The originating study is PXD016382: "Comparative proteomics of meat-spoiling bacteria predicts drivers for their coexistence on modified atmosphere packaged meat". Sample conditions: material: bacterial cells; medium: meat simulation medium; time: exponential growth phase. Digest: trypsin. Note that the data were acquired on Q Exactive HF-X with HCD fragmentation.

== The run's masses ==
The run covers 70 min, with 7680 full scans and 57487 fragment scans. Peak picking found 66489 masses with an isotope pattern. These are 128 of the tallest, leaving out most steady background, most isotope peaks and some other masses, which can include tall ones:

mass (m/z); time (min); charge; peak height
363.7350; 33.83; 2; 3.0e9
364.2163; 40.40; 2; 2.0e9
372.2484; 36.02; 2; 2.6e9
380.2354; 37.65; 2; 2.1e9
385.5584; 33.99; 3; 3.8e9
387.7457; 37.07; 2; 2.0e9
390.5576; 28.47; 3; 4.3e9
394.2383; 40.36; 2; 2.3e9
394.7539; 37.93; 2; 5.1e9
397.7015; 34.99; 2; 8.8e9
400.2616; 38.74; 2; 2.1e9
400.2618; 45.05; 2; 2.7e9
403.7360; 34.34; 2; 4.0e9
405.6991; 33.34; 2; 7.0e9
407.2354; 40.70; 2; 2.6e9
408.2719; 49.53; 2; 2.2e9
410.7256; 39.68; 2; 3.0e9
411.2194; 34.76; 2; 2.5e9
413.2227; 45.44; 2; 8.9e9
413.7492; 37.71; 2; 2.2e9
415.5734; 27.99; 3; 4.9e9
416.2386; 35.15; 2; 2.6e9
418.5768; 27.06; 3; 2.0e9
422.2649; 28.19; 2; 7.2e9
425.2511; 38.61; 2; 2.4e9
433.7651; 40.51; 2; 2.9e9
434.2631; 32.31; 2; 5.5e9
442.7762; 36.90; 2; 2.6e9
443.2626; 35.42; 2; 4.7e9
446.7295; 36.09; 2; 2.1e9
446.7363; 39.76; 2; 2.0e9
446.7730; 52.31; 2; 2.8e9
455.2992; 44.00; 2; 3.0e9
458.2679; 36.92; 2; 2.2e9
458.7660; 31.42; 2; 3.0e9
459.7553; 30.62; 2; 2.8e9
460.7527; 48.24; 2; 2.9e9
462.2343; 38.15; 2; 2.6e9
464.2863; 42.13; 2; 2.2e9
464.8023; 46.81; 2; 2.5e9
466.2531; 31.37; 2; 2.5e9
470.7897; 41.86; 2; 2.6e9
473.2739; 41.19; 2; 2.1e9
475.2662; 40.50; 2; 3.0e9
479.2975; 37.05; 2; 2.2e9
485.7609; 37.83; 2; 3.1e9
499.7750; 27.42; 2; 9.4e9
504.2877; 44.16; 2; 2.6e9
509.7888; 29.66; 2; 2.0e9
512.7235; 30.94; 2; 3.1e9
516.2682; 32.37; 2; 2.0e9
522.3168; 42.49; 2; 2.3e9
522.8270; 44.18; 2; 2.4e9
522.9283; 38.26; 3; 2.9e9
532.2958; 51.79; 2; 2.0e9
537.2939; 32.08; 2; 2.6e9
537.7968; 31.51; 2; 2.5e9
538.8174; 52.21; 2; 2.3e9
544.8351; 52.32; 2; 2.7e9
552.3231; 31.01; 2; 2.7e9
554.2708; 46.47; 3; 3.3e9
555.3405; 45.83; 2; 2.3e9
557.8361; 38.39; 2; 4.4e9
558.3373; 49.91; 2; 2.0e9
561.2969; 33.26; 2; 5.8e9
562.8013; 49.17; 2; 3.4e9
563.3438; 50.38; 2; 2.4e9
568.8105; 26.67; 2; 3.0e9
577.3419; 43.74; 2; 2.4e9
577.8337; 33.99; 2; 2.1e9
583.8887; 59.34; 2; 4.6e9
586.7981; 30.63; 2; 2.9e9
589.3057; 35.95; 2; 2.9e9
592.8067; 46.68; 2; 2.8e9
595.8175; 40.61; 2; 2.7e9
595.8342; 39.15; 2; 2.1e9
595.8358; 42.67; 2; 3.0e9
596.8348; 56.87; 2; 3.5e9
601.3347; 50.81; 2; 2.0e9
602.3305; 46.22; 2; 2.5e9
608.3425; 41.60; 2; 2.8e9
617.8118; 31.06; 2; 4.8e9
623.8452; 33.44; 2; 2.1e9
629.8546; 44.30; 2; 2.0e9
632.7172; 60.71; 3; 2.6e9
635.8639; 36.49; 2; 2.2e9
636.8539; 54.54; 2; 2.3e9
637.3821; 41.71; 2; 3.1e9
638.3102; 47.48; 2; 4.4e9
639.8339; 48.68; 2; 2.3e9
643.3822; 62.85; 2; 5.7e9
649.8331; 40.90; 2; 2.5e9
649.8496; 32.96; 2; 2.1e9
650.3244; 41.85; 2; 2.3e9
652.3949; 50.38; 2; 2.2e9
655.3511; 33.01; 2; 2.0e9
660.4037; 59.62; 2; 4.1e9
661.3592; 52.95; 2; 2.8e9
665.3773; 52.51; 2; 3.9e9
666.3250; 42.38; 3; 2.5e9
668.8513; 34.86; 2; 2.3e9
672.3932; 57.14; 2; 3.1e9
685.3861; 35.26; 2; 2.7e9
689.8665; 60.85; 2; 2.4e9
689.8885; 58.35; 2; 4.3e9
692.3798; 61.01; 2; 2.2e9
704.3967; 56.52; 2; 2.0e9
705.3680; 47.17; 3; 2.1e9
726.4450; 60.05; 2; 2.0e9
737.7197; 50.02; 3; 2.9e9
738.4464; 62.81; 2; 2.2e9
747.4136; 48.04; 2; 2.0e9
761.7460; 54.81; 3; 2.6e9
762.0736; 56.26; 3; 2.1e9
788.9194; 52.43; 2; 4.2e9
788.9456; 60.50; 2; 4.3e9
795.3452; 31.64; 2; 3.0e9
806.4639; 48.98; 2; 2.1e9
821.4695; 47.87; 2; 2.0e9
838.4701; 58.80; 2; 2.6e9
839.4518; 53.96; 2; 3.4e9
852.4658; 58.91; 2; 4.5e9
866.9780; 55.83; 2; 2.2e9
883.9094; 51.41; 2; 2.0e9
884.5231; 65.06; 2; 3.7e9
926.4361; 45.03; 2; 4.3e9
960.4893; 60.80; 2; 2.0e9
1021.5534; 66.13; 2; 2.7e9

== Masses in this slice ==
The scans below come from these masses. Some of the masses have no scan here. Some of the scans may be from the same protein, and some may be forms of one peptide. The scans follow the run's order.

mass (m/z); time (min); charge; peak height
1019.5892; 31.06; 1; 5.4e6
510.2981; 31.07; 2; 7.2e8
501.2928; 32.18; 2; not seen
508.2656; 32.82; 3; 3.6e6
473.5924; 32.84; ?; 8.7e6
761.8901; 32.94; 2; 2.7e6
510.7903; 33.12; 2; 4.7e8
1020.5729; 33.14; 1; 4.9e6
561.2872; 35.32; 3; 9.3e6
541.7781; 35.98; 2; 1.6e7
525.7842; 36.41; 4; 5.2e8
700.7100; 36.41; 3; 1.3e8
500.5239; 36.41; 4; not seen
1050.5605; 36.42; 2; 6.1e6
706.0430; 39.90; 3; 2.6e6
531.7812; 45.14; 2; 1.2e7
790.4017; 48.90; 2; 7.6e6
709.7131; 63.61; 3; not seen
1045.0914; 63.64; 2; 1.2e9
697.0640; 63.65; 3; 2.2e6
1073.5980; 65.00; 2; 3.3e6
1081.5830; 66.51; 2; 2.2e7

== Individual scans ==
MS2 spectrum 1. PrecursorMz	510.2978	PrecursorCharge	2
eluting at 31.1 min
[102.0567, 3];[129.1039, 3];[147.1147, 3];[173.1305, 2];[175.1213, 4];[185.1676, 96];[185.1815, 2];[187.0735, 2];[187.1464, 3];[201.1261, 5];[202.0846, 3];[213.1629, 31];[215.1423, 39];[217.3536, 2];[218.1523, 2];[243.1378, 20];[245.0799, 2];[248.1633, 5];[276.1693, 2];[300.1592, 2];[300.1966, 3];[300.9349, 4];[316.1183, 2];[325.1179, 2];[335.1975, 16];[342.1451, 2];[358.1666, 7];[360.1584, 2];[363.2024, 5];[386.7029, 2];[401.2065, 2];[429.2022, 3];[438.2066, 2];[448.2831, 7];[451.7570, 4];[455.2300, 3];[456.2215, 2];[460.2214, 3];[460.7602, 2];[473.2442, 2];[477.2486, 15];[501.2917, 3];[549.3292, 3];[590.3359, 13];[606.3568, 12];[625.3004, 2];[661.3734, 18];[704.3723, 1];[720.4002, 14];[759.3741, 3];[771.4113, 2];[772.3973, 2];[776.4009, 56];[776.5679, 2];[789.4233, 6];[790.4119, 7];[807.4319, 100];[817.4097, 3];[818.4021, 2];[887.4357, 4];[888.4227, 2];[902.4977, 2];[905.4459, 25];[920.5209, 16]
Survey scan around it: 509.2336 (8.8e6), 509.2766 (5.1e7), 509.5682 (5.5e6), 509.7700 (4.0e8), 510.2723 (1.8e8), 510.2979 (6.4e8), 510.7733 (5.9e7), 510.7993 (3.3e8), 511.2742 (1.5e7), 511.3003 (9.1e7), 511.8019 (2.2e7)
Peaks accounted for:
y1-H2O: 129.1039
y1: 147.1147
internal-LS-CO: 173.1305
a2: 185.1676
internal-TL-CO: 187.1464
internal-LS: 201.1261
internal-SN: 202.0846
b2: 213.1629
internal-TL: 215.1423
y2: 248.1633
b3: 300.1966
y3: 335.1975
internal-SNGT: 360.1584
y4: 448.2831
y9-H2O^2: 451.7570
y9^2: 460.7602
precursor-H2O^2: 501.2917
y5: 549.3292
y6: 606.3568
y7: 720.4002
y8-H2O: 789.4233
y8-NH3: 790.4119
y8: 807.4319
y9: 920.5209
Best candidate: VLSNGTLSTK
Est. probability: 99%
Further peaks fit a co-eluting peptide: IEDALNSTR/2 at m/z 509.77, with y1 175.1213, b2 243.1378, y2 276.1693, b3 358.1666, y3 363.2024, b4 429.2022, y4 477.2486, y5 590.3359, y6 661.3734, y7 776.4009, y8 905.4459

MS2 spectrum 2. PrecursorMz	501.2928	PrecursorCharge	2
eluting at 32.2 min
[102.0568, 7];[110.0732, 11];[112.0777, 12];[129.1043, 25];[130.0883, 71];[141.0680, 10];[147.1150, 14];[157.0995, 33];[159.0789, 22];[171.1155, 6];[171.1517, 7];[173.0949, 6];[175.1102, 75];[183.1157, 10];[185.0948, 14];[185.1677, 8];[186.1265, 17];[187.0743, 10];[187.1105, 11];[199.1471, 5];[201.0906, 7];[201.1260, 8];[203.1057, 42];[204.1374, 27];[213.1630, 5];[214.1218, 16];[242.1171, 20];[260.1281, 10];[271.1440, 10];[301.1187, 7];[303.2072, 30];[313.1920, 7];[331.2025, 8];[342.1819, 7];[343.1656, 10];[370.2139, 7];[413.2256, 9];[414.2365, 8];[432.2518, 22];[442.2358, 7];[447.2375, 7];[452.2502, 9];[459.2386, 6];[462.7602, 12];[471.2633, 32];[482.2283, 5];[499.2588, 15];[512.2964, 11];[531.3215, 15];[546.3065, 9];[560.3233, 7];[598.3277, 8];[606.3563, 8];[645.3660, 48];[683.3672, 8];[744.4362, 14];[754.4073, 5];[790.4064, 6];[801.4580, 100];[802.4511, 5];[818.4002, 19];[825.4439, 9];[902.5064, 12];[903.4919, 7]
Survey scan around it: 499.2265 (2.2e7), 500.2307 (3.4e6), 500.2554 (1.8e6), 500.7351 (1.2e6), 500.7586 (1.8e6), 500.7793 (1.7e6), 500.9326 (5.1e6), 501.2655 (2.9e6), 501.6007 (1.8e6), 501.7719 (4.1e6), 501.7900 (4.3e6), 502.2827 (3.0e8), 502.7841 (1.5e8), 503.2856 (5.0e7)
Peaks accounted for:
y1-H2O: 129.1043
y1-NH3: 130.0883
y1: 147.1150
a2: 185.1677
b2: 213.1630
y5-H2O: 531.3215
y6: 606.3563
y9: 902.5064
Best candidate: VLS(-h2o)NGTLSTK
Est. probability: 30%
Next best: VLSNGTLST(-h2o)K (confidence 20%); VLSNGT(-h2o)LSTK (confidence 20%); VLSNGTLS(-h2o)TK (confidence 15%); another sequence or form (confidence 15%)

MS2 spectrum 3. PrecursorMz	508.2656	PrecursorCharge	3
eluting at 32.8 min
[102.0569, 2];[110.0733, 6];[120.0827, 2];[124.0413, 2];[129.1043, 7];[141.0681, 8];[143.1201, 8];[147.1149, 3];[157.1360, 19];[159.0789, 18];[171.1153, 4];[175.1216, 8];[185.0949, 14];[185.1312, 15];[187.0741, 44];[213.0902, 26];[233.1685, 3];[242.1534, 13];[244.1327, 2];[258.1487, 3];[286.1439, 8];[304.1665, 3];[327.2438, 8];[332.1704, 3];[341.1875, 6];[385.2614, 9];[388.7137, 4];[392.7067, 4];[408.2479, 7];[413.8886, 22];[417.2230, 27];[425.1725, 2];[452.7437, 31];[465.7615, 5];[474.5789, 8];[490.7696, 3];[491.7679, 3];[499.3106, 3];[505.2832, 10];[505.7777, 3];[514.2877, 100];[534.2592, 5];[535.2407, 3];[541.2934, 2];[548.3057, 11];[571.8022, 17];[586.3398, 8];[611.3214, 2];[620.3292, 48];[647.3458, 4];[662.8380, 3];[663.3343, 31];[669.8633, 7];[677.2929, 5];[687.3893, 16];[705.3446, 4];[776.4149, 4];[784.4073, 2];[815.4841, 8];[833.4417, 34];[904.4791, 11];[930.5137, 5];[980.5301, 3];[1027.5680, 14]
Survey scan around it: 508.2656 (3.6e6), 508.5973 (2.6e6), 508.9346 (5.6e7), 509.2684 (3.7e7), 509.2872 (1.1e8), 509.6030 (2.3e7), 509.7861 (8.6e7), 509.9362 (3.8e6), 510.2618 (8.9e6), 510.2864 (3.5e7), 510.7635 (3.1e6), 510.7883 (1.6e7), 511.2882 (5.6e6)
Peaks accounted for:
imm E: 102.0569
imm H: 110.0733
a2: 171.1153
y1: 175.1216
a3: 286.1439
y2: 304.1665
y6^2: 392.7067
b4-NH3: 425.1725
y12^3: 474.5789
y8^2: 490.7696
y4: 534.2592
y9^2: 541.2934
y5: 647.3458
y11^2: 662.8380
y6: 784.4073
y8: 980.5301
Best candidate: TPDQTPVHITEER
Est. probability: 90%

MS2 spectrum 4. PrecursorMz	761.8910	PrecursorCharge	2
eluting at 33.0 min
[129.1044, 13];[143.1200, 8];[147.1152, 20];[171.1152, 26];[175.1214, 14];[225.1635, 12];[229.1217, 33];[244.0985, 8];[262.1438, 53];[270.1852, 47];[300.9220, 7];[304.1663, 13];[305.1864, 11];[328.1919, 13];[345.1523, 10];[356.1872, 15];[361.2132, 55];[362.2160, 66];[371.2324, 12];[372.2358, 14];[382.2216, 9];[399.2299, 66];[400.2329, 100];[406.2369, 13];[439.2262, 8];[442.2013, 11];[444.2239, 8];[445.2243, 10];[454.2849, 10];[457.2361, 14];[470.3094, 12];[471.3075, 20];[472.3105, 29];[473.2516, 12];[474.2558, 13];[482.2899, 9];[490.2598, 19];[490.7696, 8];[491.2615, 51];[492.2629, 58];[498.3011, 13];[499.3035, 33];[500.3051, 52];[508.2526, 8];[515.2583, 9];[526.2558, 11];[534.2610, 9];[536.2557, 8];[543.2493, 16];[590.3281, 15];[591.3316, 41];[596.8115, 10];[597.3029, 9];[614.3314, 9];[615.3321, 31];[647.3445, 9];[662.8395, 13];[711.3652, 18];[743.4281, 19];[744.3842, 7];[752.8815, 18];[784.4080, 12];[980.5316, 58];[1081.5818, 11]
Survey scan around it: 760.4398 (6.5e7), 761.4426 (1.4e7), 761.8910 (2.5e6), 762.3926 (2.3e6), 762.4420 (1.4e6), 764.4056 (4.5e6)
The same neutral mass as scan 3, in a different charge state and at about the same time. The peaks in common include scan 3's y1, y2, y4, y5, y6, y8, y8^2 and y11^2.
Peaks accounted for:
a2: 171.1152
y1: 175.1214
y2: 304.1663
b4: 442.2013
y8^2: 490.7696
a5: 515.2583
y4: 534.2610
b5: 543.2493
y10-NH3^2: 596.8115
y5: 647.3445
y11^2: 662.8395
y12^2: 711.3652
precursor-H2O^2: 752.8815
y6: 784.4080
y8: 980.5316
y9: 1081.5818
Best candidate: TPDQTPVHITEER
Est. probability: 99%

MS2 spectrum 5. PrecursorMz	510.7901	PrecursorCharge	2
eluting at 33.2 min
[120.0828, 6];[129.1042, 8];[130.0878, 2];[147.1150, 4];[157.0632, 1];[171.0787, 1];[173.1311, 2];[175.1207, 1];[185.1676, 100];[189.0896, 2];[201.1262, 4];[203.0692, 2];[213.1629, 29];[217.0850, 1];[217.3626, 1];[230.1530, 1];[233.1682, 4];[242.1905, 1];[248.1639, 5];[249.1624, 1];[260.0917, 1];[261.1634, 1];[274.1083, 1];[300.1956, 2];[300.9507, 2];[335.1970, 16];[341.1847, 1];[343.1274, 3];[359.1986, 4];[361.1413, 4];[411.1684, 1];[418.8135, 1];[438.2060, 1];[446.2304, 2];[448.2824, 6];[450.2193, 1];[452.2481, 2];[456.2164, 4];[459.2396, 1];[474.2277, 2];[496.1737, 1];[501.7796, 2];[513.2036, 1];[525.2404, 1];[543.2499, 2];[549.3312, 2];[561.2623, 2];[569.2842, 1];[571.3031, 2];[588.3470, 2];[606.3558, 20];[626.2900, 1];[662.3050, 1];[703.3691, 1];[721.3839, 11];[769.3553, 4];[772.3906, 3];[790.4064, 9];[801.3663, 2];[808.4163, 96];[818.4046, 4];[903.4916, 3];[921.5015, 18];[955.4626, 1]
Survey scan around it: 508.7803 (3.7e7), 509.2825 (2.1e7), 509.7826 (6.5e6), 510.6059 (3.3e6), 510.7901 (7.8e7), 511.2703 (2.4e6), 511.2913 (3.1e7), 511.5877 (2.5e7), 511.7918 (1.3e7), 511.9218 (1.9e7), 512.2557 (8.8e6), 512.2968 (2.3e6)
Relative to scan 1, the neutral mass is about 0.98 Da heavier. Recurring here: that scan's b2, b3, y1, y2, y3, y4, y5 and y6. Moved by the same mass: scan 1's y7 to 721.3839, y8 to 808.4163, y9 to 921.5015.
Peaks accounted for:
y1-H2O: 129.1042
y1-NH3: 130.0878
y1: 147.1150
internal-ST-H2O: 171.0787
internal-LS-CO: 173.1311
a2: 185.1676
internal-ST: 189.0896
internal-LS: 201.1262
internal-SN(deam): 203.0692
b2: 213.1629
y2-H2O: 230.1530
y2: 248.1639
internal-SN(deam)G: 260.0917
internal-N(deam)GT: 274.1083
b3: 300.1956
y3: 335.1970
internal-GTLS: 359.1986
internal-SN(deam)GT: 361.1413
y4: 448.2824
y9-H2O^2: 452.2481
precursor-H2O^2: 501.7796
y5: 549.3312
y6-H2O: 588.3470
y6: 606.3558
y7-H2O: 703.3691
y7: 721.3839
y8-H2O: 790.4064
y8: 808.4163
y9-H2O: 903.4916
y9: 921.5015
Best candidate: VLSN(deam)GTLSTK
Est. probability: 99%

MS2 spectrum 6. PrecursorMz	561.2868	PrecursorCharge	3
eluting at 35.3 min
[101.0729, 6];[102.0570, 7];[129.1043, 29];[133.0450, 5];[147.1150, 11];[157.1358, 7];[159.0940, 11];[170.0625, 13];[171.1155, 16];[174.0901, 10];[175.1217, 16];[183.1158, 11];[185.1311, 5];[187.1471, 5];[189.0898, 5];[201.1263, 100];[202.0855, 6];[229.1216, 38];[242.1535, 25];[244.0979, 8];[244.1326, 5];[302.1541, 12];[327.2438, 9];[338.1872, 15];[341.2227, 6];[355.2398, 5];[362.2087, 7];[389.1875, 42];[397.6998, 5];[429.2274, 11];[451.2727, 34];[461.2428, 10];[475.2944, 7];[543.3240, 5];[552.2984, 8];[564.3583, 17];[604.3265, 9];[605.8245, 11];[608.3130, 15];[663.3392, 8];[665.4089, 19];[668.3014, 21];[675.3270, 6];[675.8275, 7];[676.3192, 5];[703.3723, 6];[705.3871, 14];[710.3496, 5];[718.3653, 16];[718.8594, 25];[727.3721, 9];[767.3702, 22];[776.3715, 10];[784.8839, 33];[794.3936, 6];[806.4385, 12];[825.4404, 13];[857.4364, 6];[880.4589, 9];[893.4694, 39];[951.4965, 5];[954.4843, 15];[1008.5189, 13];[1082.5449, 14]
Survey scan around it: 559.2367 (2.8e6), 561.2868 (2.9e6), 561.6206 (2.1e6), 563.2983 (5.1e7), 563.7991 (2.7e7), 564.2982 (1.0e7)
Peaks accounted for:
imm Q: 101.0729
imm E: 102.0570
imm C(cam): 133.0450
y1: 175.1217
a2: 201.1263
b2: 229.1216
internal-DQ: 244.0979
internal-DK: 244.1326
y2: 338.1872
y3: 451.2727
y4: 564.3583
y9^2: 605.8245
y10^2: 663.3392
y5: 665.4089
y11-H2O^2: 718.3653
y11-NH3^2: 718.8594
y11^2: 727.3721
y12-NH3^2: 776.3715
y12^2: 784.8839
y6: 825.4404
y7: 954.4843
y8: 1082.5449
Best candidate: IDQDKQEC(cam)TIIYR
Est. probability: 99%
Further peaks fit a co-eluting peptide: IGALVSM(ox)ETGK/2 at m/z 561.31, with y1 147.1150, b2 171.1155, b3 242.1535, b4 355.2398, y6 668.3014, y7 767.3702, y8 880.4589, y9 951.4965, y10 1008.5189

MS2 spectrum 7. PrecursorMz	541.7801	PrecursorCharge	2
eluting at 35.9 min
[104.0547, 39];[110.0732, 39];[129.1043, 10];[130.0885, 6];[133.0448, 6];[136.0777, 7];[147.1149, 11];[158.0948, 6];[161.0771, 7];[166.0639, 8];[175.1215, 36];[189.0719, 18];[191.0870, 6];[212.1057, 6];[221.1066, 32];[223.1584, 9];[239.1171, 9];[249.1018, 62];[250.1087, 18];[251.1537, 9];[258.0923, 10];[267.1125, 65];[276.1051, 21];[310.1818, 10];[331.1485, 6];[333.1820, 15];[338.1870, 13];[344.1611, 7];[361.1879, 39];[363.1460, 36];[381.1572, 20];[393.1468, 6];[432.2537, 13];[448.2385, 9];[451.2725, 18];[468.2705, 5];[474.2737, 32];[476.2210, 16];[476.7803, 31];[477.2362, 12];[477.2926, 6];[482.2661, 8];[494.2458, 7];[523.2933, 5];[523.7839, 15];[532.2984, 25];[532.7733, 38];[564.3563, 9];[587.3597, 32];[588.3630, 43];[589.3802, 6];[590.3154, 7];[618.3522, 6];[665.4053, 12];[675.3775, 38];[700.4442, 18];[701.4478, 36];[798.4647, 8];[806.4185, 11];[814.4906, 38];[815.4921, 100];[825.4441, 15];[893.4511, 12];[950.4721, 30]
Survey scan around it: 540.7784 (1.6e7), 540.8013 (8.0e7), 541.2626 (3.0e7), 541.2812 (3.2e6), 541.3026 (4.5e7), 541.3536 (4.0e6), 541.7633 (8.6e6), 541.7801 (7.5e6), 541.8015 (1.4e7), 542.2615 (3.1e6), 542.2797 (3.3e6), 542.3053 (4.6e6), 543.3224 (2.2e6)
Relative to scan 6, the neutral mass is about 599.29 Da lighter. Shared peaks include scan 6's y1, y2, y3, y4, y5 and y6.
Peaks accounted for:
imm C(cam): 133.0448
imm Y: 136.0777
y1-NH3: 158.0948
y1: 175.1215
y2: 338.1870
y3: 451.2725
precursor-H2O^2: 532.7733
y4: 564.3563
y5: 665.4053
y6: 825.4441
Best candidate: QEC(cam)TIIYR
Est. probability: 90%
Further peaks fit a co-eluting peptide: MGSMGSVVGEK/2 at m/z 541.26, with y1 147.1149, b2 189.0719, b3 276.1051, y3 333.1820, y4 432.2537, y6 618.3522, y7 675.3775, y8 806.4185, y9 893.4511, y10 950.4721

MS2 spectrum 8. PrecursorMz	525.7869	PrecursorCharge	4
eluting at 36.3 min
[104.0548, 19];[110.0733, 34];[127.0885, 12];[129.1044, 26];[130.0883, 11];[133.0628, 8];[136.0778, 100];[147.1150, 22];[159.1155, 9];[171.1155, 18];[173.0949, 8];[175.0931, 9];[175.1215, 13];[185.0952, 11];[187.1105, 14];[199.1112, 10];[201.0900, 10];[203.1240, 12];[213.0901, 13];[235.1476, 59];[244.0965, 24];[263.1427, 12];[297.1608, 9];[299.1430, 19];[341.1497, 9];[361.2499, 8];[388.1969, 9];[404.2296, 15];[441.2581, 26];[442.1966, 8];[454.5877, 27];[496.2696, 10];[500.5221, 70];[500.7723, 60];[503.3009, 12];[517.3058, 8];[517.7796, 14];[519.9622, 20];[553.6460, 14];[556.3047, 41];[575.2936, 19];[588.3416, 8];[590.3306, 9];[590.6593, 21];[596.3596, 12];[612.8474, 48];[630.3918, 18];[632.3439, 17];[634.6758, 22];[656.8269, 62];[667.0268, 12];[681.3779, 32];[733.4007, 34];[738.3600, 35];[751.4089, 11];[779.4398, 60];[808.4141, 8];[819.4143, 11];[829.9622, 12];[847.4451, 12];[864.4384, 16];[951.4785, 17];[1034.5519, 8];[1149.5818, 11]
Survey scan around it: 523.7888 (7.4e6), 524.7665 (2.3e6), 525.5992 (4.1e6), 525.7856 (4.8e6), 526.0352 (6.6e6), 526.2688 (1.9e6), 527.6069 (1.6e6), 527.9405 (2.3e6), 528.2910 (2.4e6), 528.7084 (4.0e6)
Against scan 3, this peptide measures about 577.34 Da heavier. Shared peaks include that scan's y1. Moved by the same mass, divided by the ion's charge: that scan's y6^2 to 681.3779 (y11^2 here), y8^2 to 779.4398 (y13^2 here), y9^2 to 829.9622 (y14^2 here), y12^3 to 667.0268 (y17^3 here).
Peaks accounted for:
imm H: 110.0733
a2: 171.1155
y1: 175.1215
b2: 199.1112
internal-PDQ: 341.1497
y7^2: 441.2581
b4: 442.1966
y11^3: 454.5877
y17^4: 500.5221
y17^4 M+1: 500.7723
y13^3: 519.9622
y14^3: 553.6460
y9^2: 556.3047
y5: 596.3596
y10^2: 612.8474
y16^3: 634.6758
y17^3: 667.0268
y11^2: 681.3779
y13^2: 779.4398
y14^2: 829.9622
Best candidate: TPDQTPVHITEERPLPNR
Est. probability: 99%

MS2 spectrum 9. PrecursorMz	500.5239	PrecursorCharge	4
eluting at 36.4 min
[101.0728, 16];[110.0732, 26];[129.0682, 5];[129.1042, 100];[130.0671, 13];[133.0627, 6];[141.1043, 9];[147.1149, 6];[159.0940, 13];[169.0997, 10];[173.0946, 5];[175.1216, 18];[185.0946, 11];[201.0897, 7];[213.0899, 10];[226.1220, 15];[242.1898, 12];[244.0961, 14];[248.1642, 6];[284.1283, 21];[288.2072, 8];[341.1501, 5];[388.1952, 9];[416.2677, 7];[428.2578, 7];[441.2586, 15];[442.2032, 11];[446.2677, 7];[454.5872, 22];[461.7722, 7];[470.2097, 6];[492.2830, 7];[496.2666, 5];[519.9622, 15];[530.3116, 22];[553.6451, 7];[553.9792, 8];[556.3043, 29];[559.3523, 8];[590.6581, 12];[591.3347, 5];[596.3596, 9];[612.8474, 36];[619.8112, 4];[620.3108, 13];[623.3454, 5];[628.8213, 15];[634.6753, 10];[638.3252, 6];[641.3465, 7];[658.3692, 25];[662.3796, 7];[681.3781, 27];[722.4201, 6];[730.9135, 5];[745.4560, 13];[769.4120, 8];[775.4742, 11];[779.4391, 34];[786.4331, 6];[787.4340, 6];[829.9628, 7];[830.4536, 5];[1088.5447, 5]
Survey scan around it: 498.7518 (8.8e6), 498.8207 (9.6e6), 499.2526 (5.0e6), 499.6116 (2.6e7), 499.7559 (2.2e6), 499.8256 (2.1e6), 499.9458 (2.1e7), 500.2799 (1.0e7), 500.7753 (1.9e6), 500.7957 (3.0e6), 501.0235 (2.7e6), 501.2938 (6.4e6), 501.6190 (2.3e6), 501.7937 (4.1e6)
Relative to scan 8, the neutral mass is about 101.05 Da lighter. Shared peaks include scan 8's y10^2, y11^2, y11^3, y13^2, y13^3, y14^2, y14^3 and y16^3. Moved by the same mass: scan 8's b4 to 341.1501 (b3 here).
Peaks accounted for:
imm Q: 101.0728
imm H: 110.0732
y1: 175.1216
a2: 185.0946
b2: 213.0899
b3: 341.1501
b7^2: 388.1952
y7^2: 441.2586
b4: 442.2032
y11^3: 454.5872
precursor-NH3^4: 496.2666
y13^3: 519.9622
y14^3: 553.6451
y14^3 M+1: 553.9792
y9^2: 556.3043
y5: 596.3596
y10^2: 612.8474
b6-H2O: 620.3108
y16^3: 634.6753
b6: 638.3252
y11^2: 681.3781
y12^2: 730.9135
y13^2: 779.4391
y14^2: 829.9628
Best candidate: PDQTPVHITEERPLPNR
Est. probability: 99%

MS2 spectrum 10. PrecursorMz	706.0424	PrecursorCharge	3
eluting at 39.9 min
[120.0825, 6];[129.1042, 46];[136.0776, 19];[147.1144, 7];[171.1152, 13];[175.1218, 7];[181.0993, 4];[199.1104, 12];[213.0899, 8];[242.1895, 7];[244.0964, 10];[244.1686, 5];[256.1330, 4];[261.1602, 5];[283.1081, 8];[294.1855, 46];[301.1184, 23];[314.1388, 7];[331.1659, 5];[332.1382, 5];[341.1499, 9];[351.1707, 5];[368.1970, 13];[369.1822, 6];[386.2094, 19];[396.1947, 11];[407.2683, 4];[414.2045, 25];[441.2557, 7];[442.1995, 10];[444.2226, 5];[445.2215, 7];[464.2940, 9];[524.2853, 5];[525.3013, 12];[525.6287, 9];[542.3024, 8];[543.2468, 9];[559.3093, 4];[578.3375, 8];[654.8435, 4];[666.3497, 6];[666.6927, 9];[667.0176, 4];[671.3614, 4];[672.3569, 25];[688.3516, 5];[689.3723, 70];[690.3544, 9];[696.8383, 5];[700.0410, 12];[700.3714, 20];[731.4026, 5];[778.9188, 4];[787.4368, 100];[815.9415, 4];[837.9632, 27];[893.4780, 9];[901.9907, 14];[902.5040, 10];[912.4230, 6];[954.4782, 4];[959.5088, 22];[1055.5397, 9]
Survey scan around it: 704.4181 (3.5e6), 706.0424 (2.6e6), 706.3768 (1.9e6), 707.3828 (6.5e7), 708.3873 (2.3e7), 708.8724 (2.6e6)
Peaks accounted for:
a2: 171.1152
y1: 175.1218
b2-H2O: 181.0993
b2: 199.1104
internal-PD: 213.0899
internal-DQ: 244.0964
b3: 314.1388
internal-PDQ: 341.1499
internal-H(ox)IT: 368.1970
a4: 414.2045
y7^2: 441.2557
b4: 442.1995
b5: 543.2468
y17^3: 672.3569
y11^2: 689.3723
precursor-H2O^3: 700.0410
precursor-NH3^3: 700.3714
y13-NH3^2: 778.9188
y13^2: 787.4368
y14^2: 837.9632
y15-NH3^2: 893.4780
y15^2: 901.9907
y16^2: 959.5088
Best candidate: TPDQTPVH(ox)ITEERPLPNR
Est. probability: 30%
Next best: another sequence or form (confidence 70%)

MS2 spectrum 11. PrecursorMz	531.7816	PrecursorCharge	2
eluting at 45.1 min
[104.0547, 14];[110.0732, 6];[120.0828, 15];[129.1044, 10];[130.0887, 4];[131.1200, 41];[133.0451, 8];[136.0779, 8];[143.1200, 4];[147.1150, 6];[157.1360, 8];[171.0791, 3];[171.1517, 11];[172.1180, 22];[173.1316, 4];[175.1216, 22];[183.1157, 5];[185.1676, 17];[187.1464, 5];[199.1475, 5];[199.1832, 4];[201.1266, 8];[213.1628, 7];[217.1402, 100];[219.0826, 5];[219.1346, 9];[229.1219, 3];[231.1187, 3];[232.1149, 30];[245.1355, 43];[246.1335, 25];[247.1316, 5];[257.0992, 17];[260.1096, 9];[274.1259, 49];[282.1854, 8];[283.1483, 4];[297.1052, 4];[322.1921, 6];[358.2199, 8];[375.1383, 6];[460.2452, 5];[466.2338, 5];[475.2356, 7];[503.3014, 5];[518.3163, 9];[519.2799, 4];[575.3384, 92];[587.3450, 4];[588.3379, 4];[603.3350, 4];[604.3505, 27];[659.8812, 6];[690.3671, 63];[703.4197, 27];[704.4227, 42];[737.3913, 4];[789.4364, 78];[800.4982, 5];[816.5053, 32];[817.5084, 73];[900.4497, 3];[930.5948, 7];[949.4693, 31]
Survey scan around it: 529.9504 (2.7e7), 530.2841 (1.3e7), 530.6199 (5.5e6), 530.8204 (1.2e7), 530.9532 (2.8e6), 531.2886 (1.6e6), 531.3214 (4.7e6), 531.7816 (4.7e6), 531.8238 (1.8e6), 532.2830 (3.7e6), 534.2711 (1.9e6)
Peaks accounted for:
imm F: 120.0828
imm C(cam): 133.0451
y1: 175.1216
a2: 246.1335
b2: 274.1259
y2: 322.1921
internal-C(cam)VD: 375.1383
y8-H2O^2: 466.2338
y8^2: 475.2356
y4: 518.3163
y5: 575.3384
y6: 690.3671
y7: 789.4364
y8: 949.4693
Best candidate: IC(cam)VDGPVFR
Est. probability: 99%
Further peaks fit a co-eluting peptide: MIIVTNTIR/2 at m/z 530.82, with b2 245.1355, b3 358.2199, y4 503.3014, y5 604.3505, y6 703.4197, y7 816.5053

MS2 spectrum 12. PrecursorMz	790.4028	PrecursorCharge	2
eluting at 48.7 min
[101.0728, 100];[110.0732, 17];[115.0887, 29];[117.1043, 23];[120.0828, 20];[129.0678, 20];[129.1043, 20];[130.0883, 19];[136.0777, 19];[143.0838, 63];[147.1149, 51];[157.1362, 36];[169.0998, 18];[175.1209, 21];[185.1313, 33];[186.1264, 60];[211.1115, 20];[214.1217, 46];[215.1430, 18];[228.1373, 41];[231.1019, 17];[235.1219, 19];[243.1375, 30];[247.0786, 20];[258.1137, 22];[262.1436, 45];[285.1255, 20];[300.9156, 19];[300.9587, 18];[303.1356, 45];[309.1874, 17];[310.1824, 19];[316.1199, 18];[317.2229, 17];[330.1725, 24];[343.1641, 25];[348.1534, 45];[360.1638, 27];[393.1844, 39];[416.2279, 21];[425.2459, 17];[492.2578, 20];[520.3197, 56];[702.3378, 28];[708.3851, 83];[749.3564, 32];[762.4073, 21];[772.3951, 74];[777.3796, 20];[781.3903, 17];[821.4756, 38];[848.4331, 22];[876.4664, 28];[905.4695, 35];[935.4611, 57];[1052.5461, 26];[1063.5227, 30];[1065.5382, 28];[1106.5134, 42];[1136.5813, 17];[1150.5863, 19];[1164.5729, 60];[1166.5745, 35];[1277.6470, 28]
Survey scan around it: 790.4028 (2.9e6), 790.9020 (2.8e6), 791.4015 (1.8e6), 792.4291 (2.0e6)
Peaks accounted for:
imm Q: 101.0728
y1-H2O: 129.1043
y1-NH3: 130.0883
y1: 147.1149
y2: 262.1436
b3-H2O: 285.1255
b3: 303.1356
y3: 393.1844
b4: 416.2279
y4: 492.2578
y6: 749.3564
precursor-H2O^2: 781.3903
y7: 848.4331
y8: 935.4611
y9: 1063.5227
y10: 1164.5729
y11: 1277.6470
Best candidate: SSQLTQSVEQVMDK
Est. probability: 99%

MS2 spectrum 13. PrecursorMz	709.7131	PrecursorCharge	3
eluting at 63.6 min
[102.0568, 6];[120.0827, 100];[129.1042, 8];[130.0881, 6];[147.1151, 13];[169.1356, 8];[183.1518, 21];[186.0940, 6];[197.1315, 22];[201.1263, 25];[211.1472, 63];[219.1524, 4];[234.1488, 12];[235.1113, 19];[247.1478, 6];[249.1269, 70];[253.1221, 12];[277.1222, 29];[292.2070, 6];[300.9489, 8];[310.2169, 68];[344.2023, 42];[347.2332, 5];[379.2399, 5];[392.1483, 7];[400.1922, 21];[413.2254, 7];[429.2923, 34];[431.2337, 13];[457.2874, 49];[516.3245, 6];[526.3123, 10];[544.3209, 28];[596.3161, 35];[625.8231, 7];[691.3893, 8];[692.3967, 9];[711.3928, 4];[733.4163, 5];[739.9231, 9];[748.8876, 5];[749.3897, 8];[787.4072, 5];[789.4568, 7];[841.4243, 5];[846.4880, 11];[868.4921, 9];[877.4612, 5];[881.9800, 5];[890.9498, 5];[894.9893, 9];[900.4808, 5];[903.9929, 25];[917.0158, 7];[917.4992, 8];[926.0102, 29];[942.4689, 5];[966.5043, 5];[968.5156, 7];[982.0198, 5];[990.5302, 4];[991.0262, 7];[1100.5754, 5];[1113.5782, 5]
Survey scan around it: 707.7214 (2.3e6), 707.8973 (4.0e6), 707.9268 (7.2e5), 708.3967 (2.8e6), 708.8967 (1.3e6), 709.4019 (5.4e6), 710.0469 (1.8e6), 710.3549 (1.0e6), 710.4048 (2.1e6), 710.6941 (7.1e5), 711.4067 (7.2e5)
Peaks accounted for: no ion series assigned
Best candidate: no peptide assigned

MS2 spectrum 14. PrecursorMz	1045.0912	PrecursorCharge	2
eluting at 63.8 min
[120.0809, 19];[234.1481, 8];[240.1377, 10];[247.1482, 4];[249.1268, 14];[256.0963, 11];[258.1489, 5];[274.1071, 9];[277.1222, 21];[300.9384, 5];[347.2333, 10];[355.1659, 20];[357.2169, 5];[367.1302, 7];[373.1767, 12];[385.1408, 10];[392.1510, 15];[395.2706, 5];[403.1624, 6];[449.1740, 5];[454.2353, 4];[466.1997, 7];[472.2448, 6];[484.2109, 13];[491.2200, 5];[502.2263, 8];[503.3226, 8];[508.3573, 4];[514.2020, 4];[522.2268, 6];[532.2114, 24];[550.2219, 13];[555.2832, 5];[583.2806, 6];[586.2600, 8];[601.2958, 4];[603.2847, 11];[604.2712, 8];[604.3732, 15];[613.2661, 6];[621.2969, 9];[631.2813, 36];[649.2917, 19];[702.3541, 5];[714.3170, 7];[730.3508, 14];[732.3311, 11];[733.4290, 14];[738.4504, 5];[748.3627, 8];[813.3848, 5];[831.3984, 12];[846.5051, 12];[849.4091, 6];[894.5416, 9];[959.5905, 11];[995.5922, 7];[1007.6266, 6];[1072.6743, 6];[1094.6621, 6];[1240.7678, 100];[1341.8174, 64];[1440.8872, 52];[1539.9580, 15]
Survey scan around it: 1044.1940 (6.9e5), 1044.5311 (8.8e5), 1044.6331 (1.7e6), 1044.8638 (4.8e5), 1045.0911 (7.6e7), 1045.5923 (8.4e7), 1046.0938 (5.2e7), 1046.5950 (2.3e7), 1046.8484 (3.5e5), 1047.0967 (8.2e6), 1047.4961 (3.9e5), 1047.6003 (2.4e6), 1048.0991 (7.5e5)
Peaks accounted for:
imm F: 120.0809
y2: 234.1481
internal-GTV-H2O: 240.1377
a2: 249.1268
internal-DGT-H2O: 256.0963
internal-GTV: 258.1489
internal-DGT: 274.1071
b2: 277.1222
y3: 347.2333
internal-GTVV: 357.2169
internal-DGTV: 373.1767
b3: 392.1510
internal-PALL: 395.2706
b4: 449.1740
y5: 503.3226
internal-PALLI: 508.3573
a5: 522.2268
b5-H2O: 532.2114
b5: 550.2219
y6: 604.3732
a6: 621.2969
b6-H2O: 631.2813
b6: 649.2917
b7-H2O: 730.3508
b7: 748.3627
b8-H2O: 831.3984
y8: 846.5051
b8: 849.4091
y9: 959.5905
y10: 1072.6743
y12: 1240.7678
y13: 1341.8174
y14: 1440.8872
y15: 1539.9580
Best candidate: FEDGTVVTPALLIETGVISK
Est. probability: 99%

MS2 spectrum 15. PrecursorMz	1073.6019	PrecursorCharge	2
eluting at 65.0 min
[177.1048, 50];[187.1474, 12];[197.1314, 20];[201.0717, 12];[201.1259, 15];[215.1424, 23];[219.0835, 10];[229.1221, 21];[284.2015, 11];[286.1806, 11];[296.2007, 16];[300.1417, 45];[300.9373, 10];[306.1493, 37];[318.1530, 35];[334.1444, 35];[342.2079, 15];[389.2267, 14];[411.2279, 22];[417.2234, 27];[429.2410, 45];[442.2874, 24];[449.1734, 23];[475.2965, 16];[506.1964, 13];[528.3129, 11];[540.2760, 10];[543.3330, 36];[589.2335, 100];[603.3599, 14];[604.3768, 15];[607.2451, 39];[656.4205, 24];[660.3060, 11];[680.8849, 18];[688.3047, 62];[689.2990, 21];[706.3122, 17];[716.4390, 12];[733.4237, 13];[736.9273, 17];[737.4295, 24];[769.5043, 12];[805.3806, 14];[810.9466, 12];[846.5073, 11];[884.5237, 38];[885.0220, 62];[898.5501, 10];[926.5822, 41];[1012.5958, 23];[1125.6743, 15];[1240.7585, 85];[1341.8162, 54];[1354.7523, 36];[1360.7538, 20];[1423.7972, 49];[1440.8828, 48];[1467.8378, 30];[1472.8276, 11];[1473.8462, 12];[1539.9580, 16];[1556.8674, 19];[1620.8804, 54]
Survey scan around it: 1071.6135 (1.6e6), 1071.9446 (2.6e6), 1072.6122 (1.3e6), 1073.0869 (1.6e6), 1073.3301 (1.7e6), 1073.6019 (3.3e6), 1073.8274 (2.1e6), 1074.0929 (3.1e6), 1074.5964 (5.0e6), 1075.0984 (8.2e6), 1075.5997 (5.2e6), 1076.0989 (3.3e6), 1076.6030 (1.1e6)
Against scan 14, this peptide measures about 57.02 Da heavier. Recurring here: scan 14's y6, y8, y12, y13, y14 and y15. Moved by the same mass: scan 14's b2 to 334.1444, b3 to 449.1734, b4 to 506.1964, b5 to 607.2451, b6 to 706.3122.
Peaks accounted for:
a1: 177.1048
a2: 306.1493
b2: 334.1444
b3: 449.1734
b4: 506.1964
b5-H2O: 589.2335
y6: 604.3768
b5: 607.2451
b6-H2O: 688.3047
b6: 706.3122
y7: 733.4237
b7: 805.3806
y8: 846.5073
y12: 1240.7585
y13: 1341.8162
y14: 1440.8828
y15: 1539.9580
Best candidate: (cam)-FEDGTVVTPALLIETGVISK
Est. probability: 75%
Next best: another sequence or form (confidence 25%)

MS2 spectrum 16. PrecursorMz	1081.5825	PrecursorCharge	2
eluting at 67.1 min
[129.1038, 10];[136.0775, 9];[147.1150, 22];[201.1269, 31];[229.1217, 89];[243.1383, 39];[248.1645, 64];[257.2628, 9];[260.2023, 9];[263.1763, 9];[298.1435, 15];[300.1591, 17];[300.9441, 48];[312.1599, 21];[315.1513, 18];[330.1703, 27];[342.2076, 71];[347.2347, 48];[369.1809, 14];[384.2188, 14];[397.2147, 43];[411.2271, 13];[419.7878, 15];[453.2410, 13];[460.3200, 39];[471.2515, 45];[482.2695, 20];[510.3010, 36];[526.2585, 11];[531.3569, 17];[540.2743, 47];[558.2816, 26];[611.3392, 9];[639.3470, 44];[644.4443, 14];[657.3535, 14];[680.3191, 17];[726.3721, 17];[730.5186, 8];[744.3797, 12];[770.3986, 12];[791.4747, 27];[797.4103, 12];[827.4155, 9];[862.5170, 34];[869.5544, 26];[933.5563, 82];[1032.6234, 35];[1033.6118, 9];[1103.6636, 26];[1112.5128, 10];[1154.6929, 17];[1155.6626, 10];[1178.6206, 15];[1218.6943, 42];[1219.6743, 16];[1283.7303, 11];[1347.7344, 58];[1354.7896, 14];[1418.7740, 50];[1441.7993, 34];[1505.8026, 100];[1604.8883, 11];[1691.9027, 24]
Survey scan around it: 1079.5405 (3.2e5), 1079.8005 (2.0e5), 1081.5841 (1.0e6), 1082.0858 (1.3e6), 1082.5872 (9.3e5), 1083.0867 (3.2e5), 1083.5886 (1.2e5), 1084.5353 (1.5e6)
Peaks accounted for:
y1-H2O: 129.1038
y1: 147.1150
a2: 201.1269
b2: 229.1217
internal-LE: 243.1383
y2: 248.1645
internal-LES-H2O: 312.1599
internal-LES: 330.1703
b3: 342.2076
y3: 347.2347
b4-H2O: 453.2410
y4: 460.3200
b4: 471.2515
y5: 531.3569
b5-H2O: 540.2743
b5: 558.2816
b6-H2O: 639.3470
y6: 644.4443
b6: 657.3535
b7-H2O: 726.3721
b7: 744.3797
y7: 791.4747
b8-H2O: 797.4103
y8: 862.5170
y9-CH4SO: 869.5544
y9: 933.5563
y10: 1032.6234
y11: 1103.6636
b11-H2O: 1112.5128
y12-CH4SO: 1154.6929
y12: 1218.6943
y13-CH4SO: 1283.7303
y13: 1347.7344
y14: 1418.7740
y15-CH4SO: 1441.7993
y15: 1505.8026
y16: 1604.8883
y17: 1691.9027
Best candidate: DLLESVSAEDAVAAM(ox)LALVTK
Est. probability: 99%

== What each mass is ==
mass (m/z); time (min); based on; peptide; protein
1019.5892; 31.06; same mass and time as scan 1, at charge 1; VLSNGTLSTK; rplO
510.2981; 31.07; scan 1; VLSNGTLSTK; rplO
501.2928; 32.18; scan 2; VLS(-h2o)NGTLSTK (site uncertain); rplO
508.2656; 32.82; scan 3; TPDQTPVHITEER; cshA
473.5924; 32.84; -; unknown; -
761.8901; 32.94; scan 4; TPDQTPVHITEER; cshA
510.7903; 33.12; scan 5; VLSN(deam)GTLSTK; rplO
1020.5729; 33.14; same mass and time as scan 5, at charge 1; VLSN(deam)GTLSTK; rplO
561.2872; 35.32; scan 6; IDQDKQEC(cam)TIIYR; pyrK
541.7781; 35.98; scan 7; QEC(cam)TIIYR; pyrK
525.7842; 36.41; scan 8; TPDQTPVHITEERPLPNR; cshA
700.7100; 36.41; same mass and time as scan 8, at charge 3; TPDQTPVHITEERPLPNR; cshA
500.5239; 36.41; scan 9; PDQTPVHITEERPLPNR; cshA
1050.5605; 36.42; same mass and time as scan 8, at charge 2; TPDQTPVHITEERPLPNR; cshA
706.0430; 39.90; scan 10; TPDQTPVH(ox)ITEERPLPNR (only a guess); cshA, if the peptide is right
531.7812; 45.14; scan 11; IC(cam)VDGPVFR; pyrK
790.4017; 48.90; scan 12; SSQLTQSVEQVMDK; cshA
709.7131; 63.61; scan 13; unknown; -
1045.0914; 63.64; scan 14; FEDGTVVTPALLIETGVISK; rplO
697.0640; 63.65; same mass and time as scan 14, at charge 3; FEDGTVVTPALLIETGVISK; rplO
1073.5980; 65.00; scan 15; (cam)-FEDGTVVTPALLIETGVISK (uncertain); rplO, if the peptide is right
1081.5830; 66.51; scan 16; DLLESVSAEDAVAAM(ox)LALVTK; cshA

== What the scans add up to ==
- Scans 1, 2, 5 and 14: 2 peptides of Large ribosomal subunit protein uL15 (rplO, A0A1D2LJQ8). These scans cover residues 85-104 and 111-120 of its 146 residues. Scan 15 may belong here too.
- Scans 3, 4, 8, 9, 12 and 16: 5 peptides of DEAD-box ATP-dependent RNA helicase CshA (cshA, A0A2X0QDV6). These scans cover residues 376-389 and 404-442 of its 516 residues. Scan 10 may belong here too.
- Scans 6, 7 and 11: 3 peptides of Dihydroorotate dehydrogenase B (NAD(+)), electron transfer subunit (pyrK, A0A1D2LXU4). These scans cover residues 57-69 and 240-248 of its 254 residues.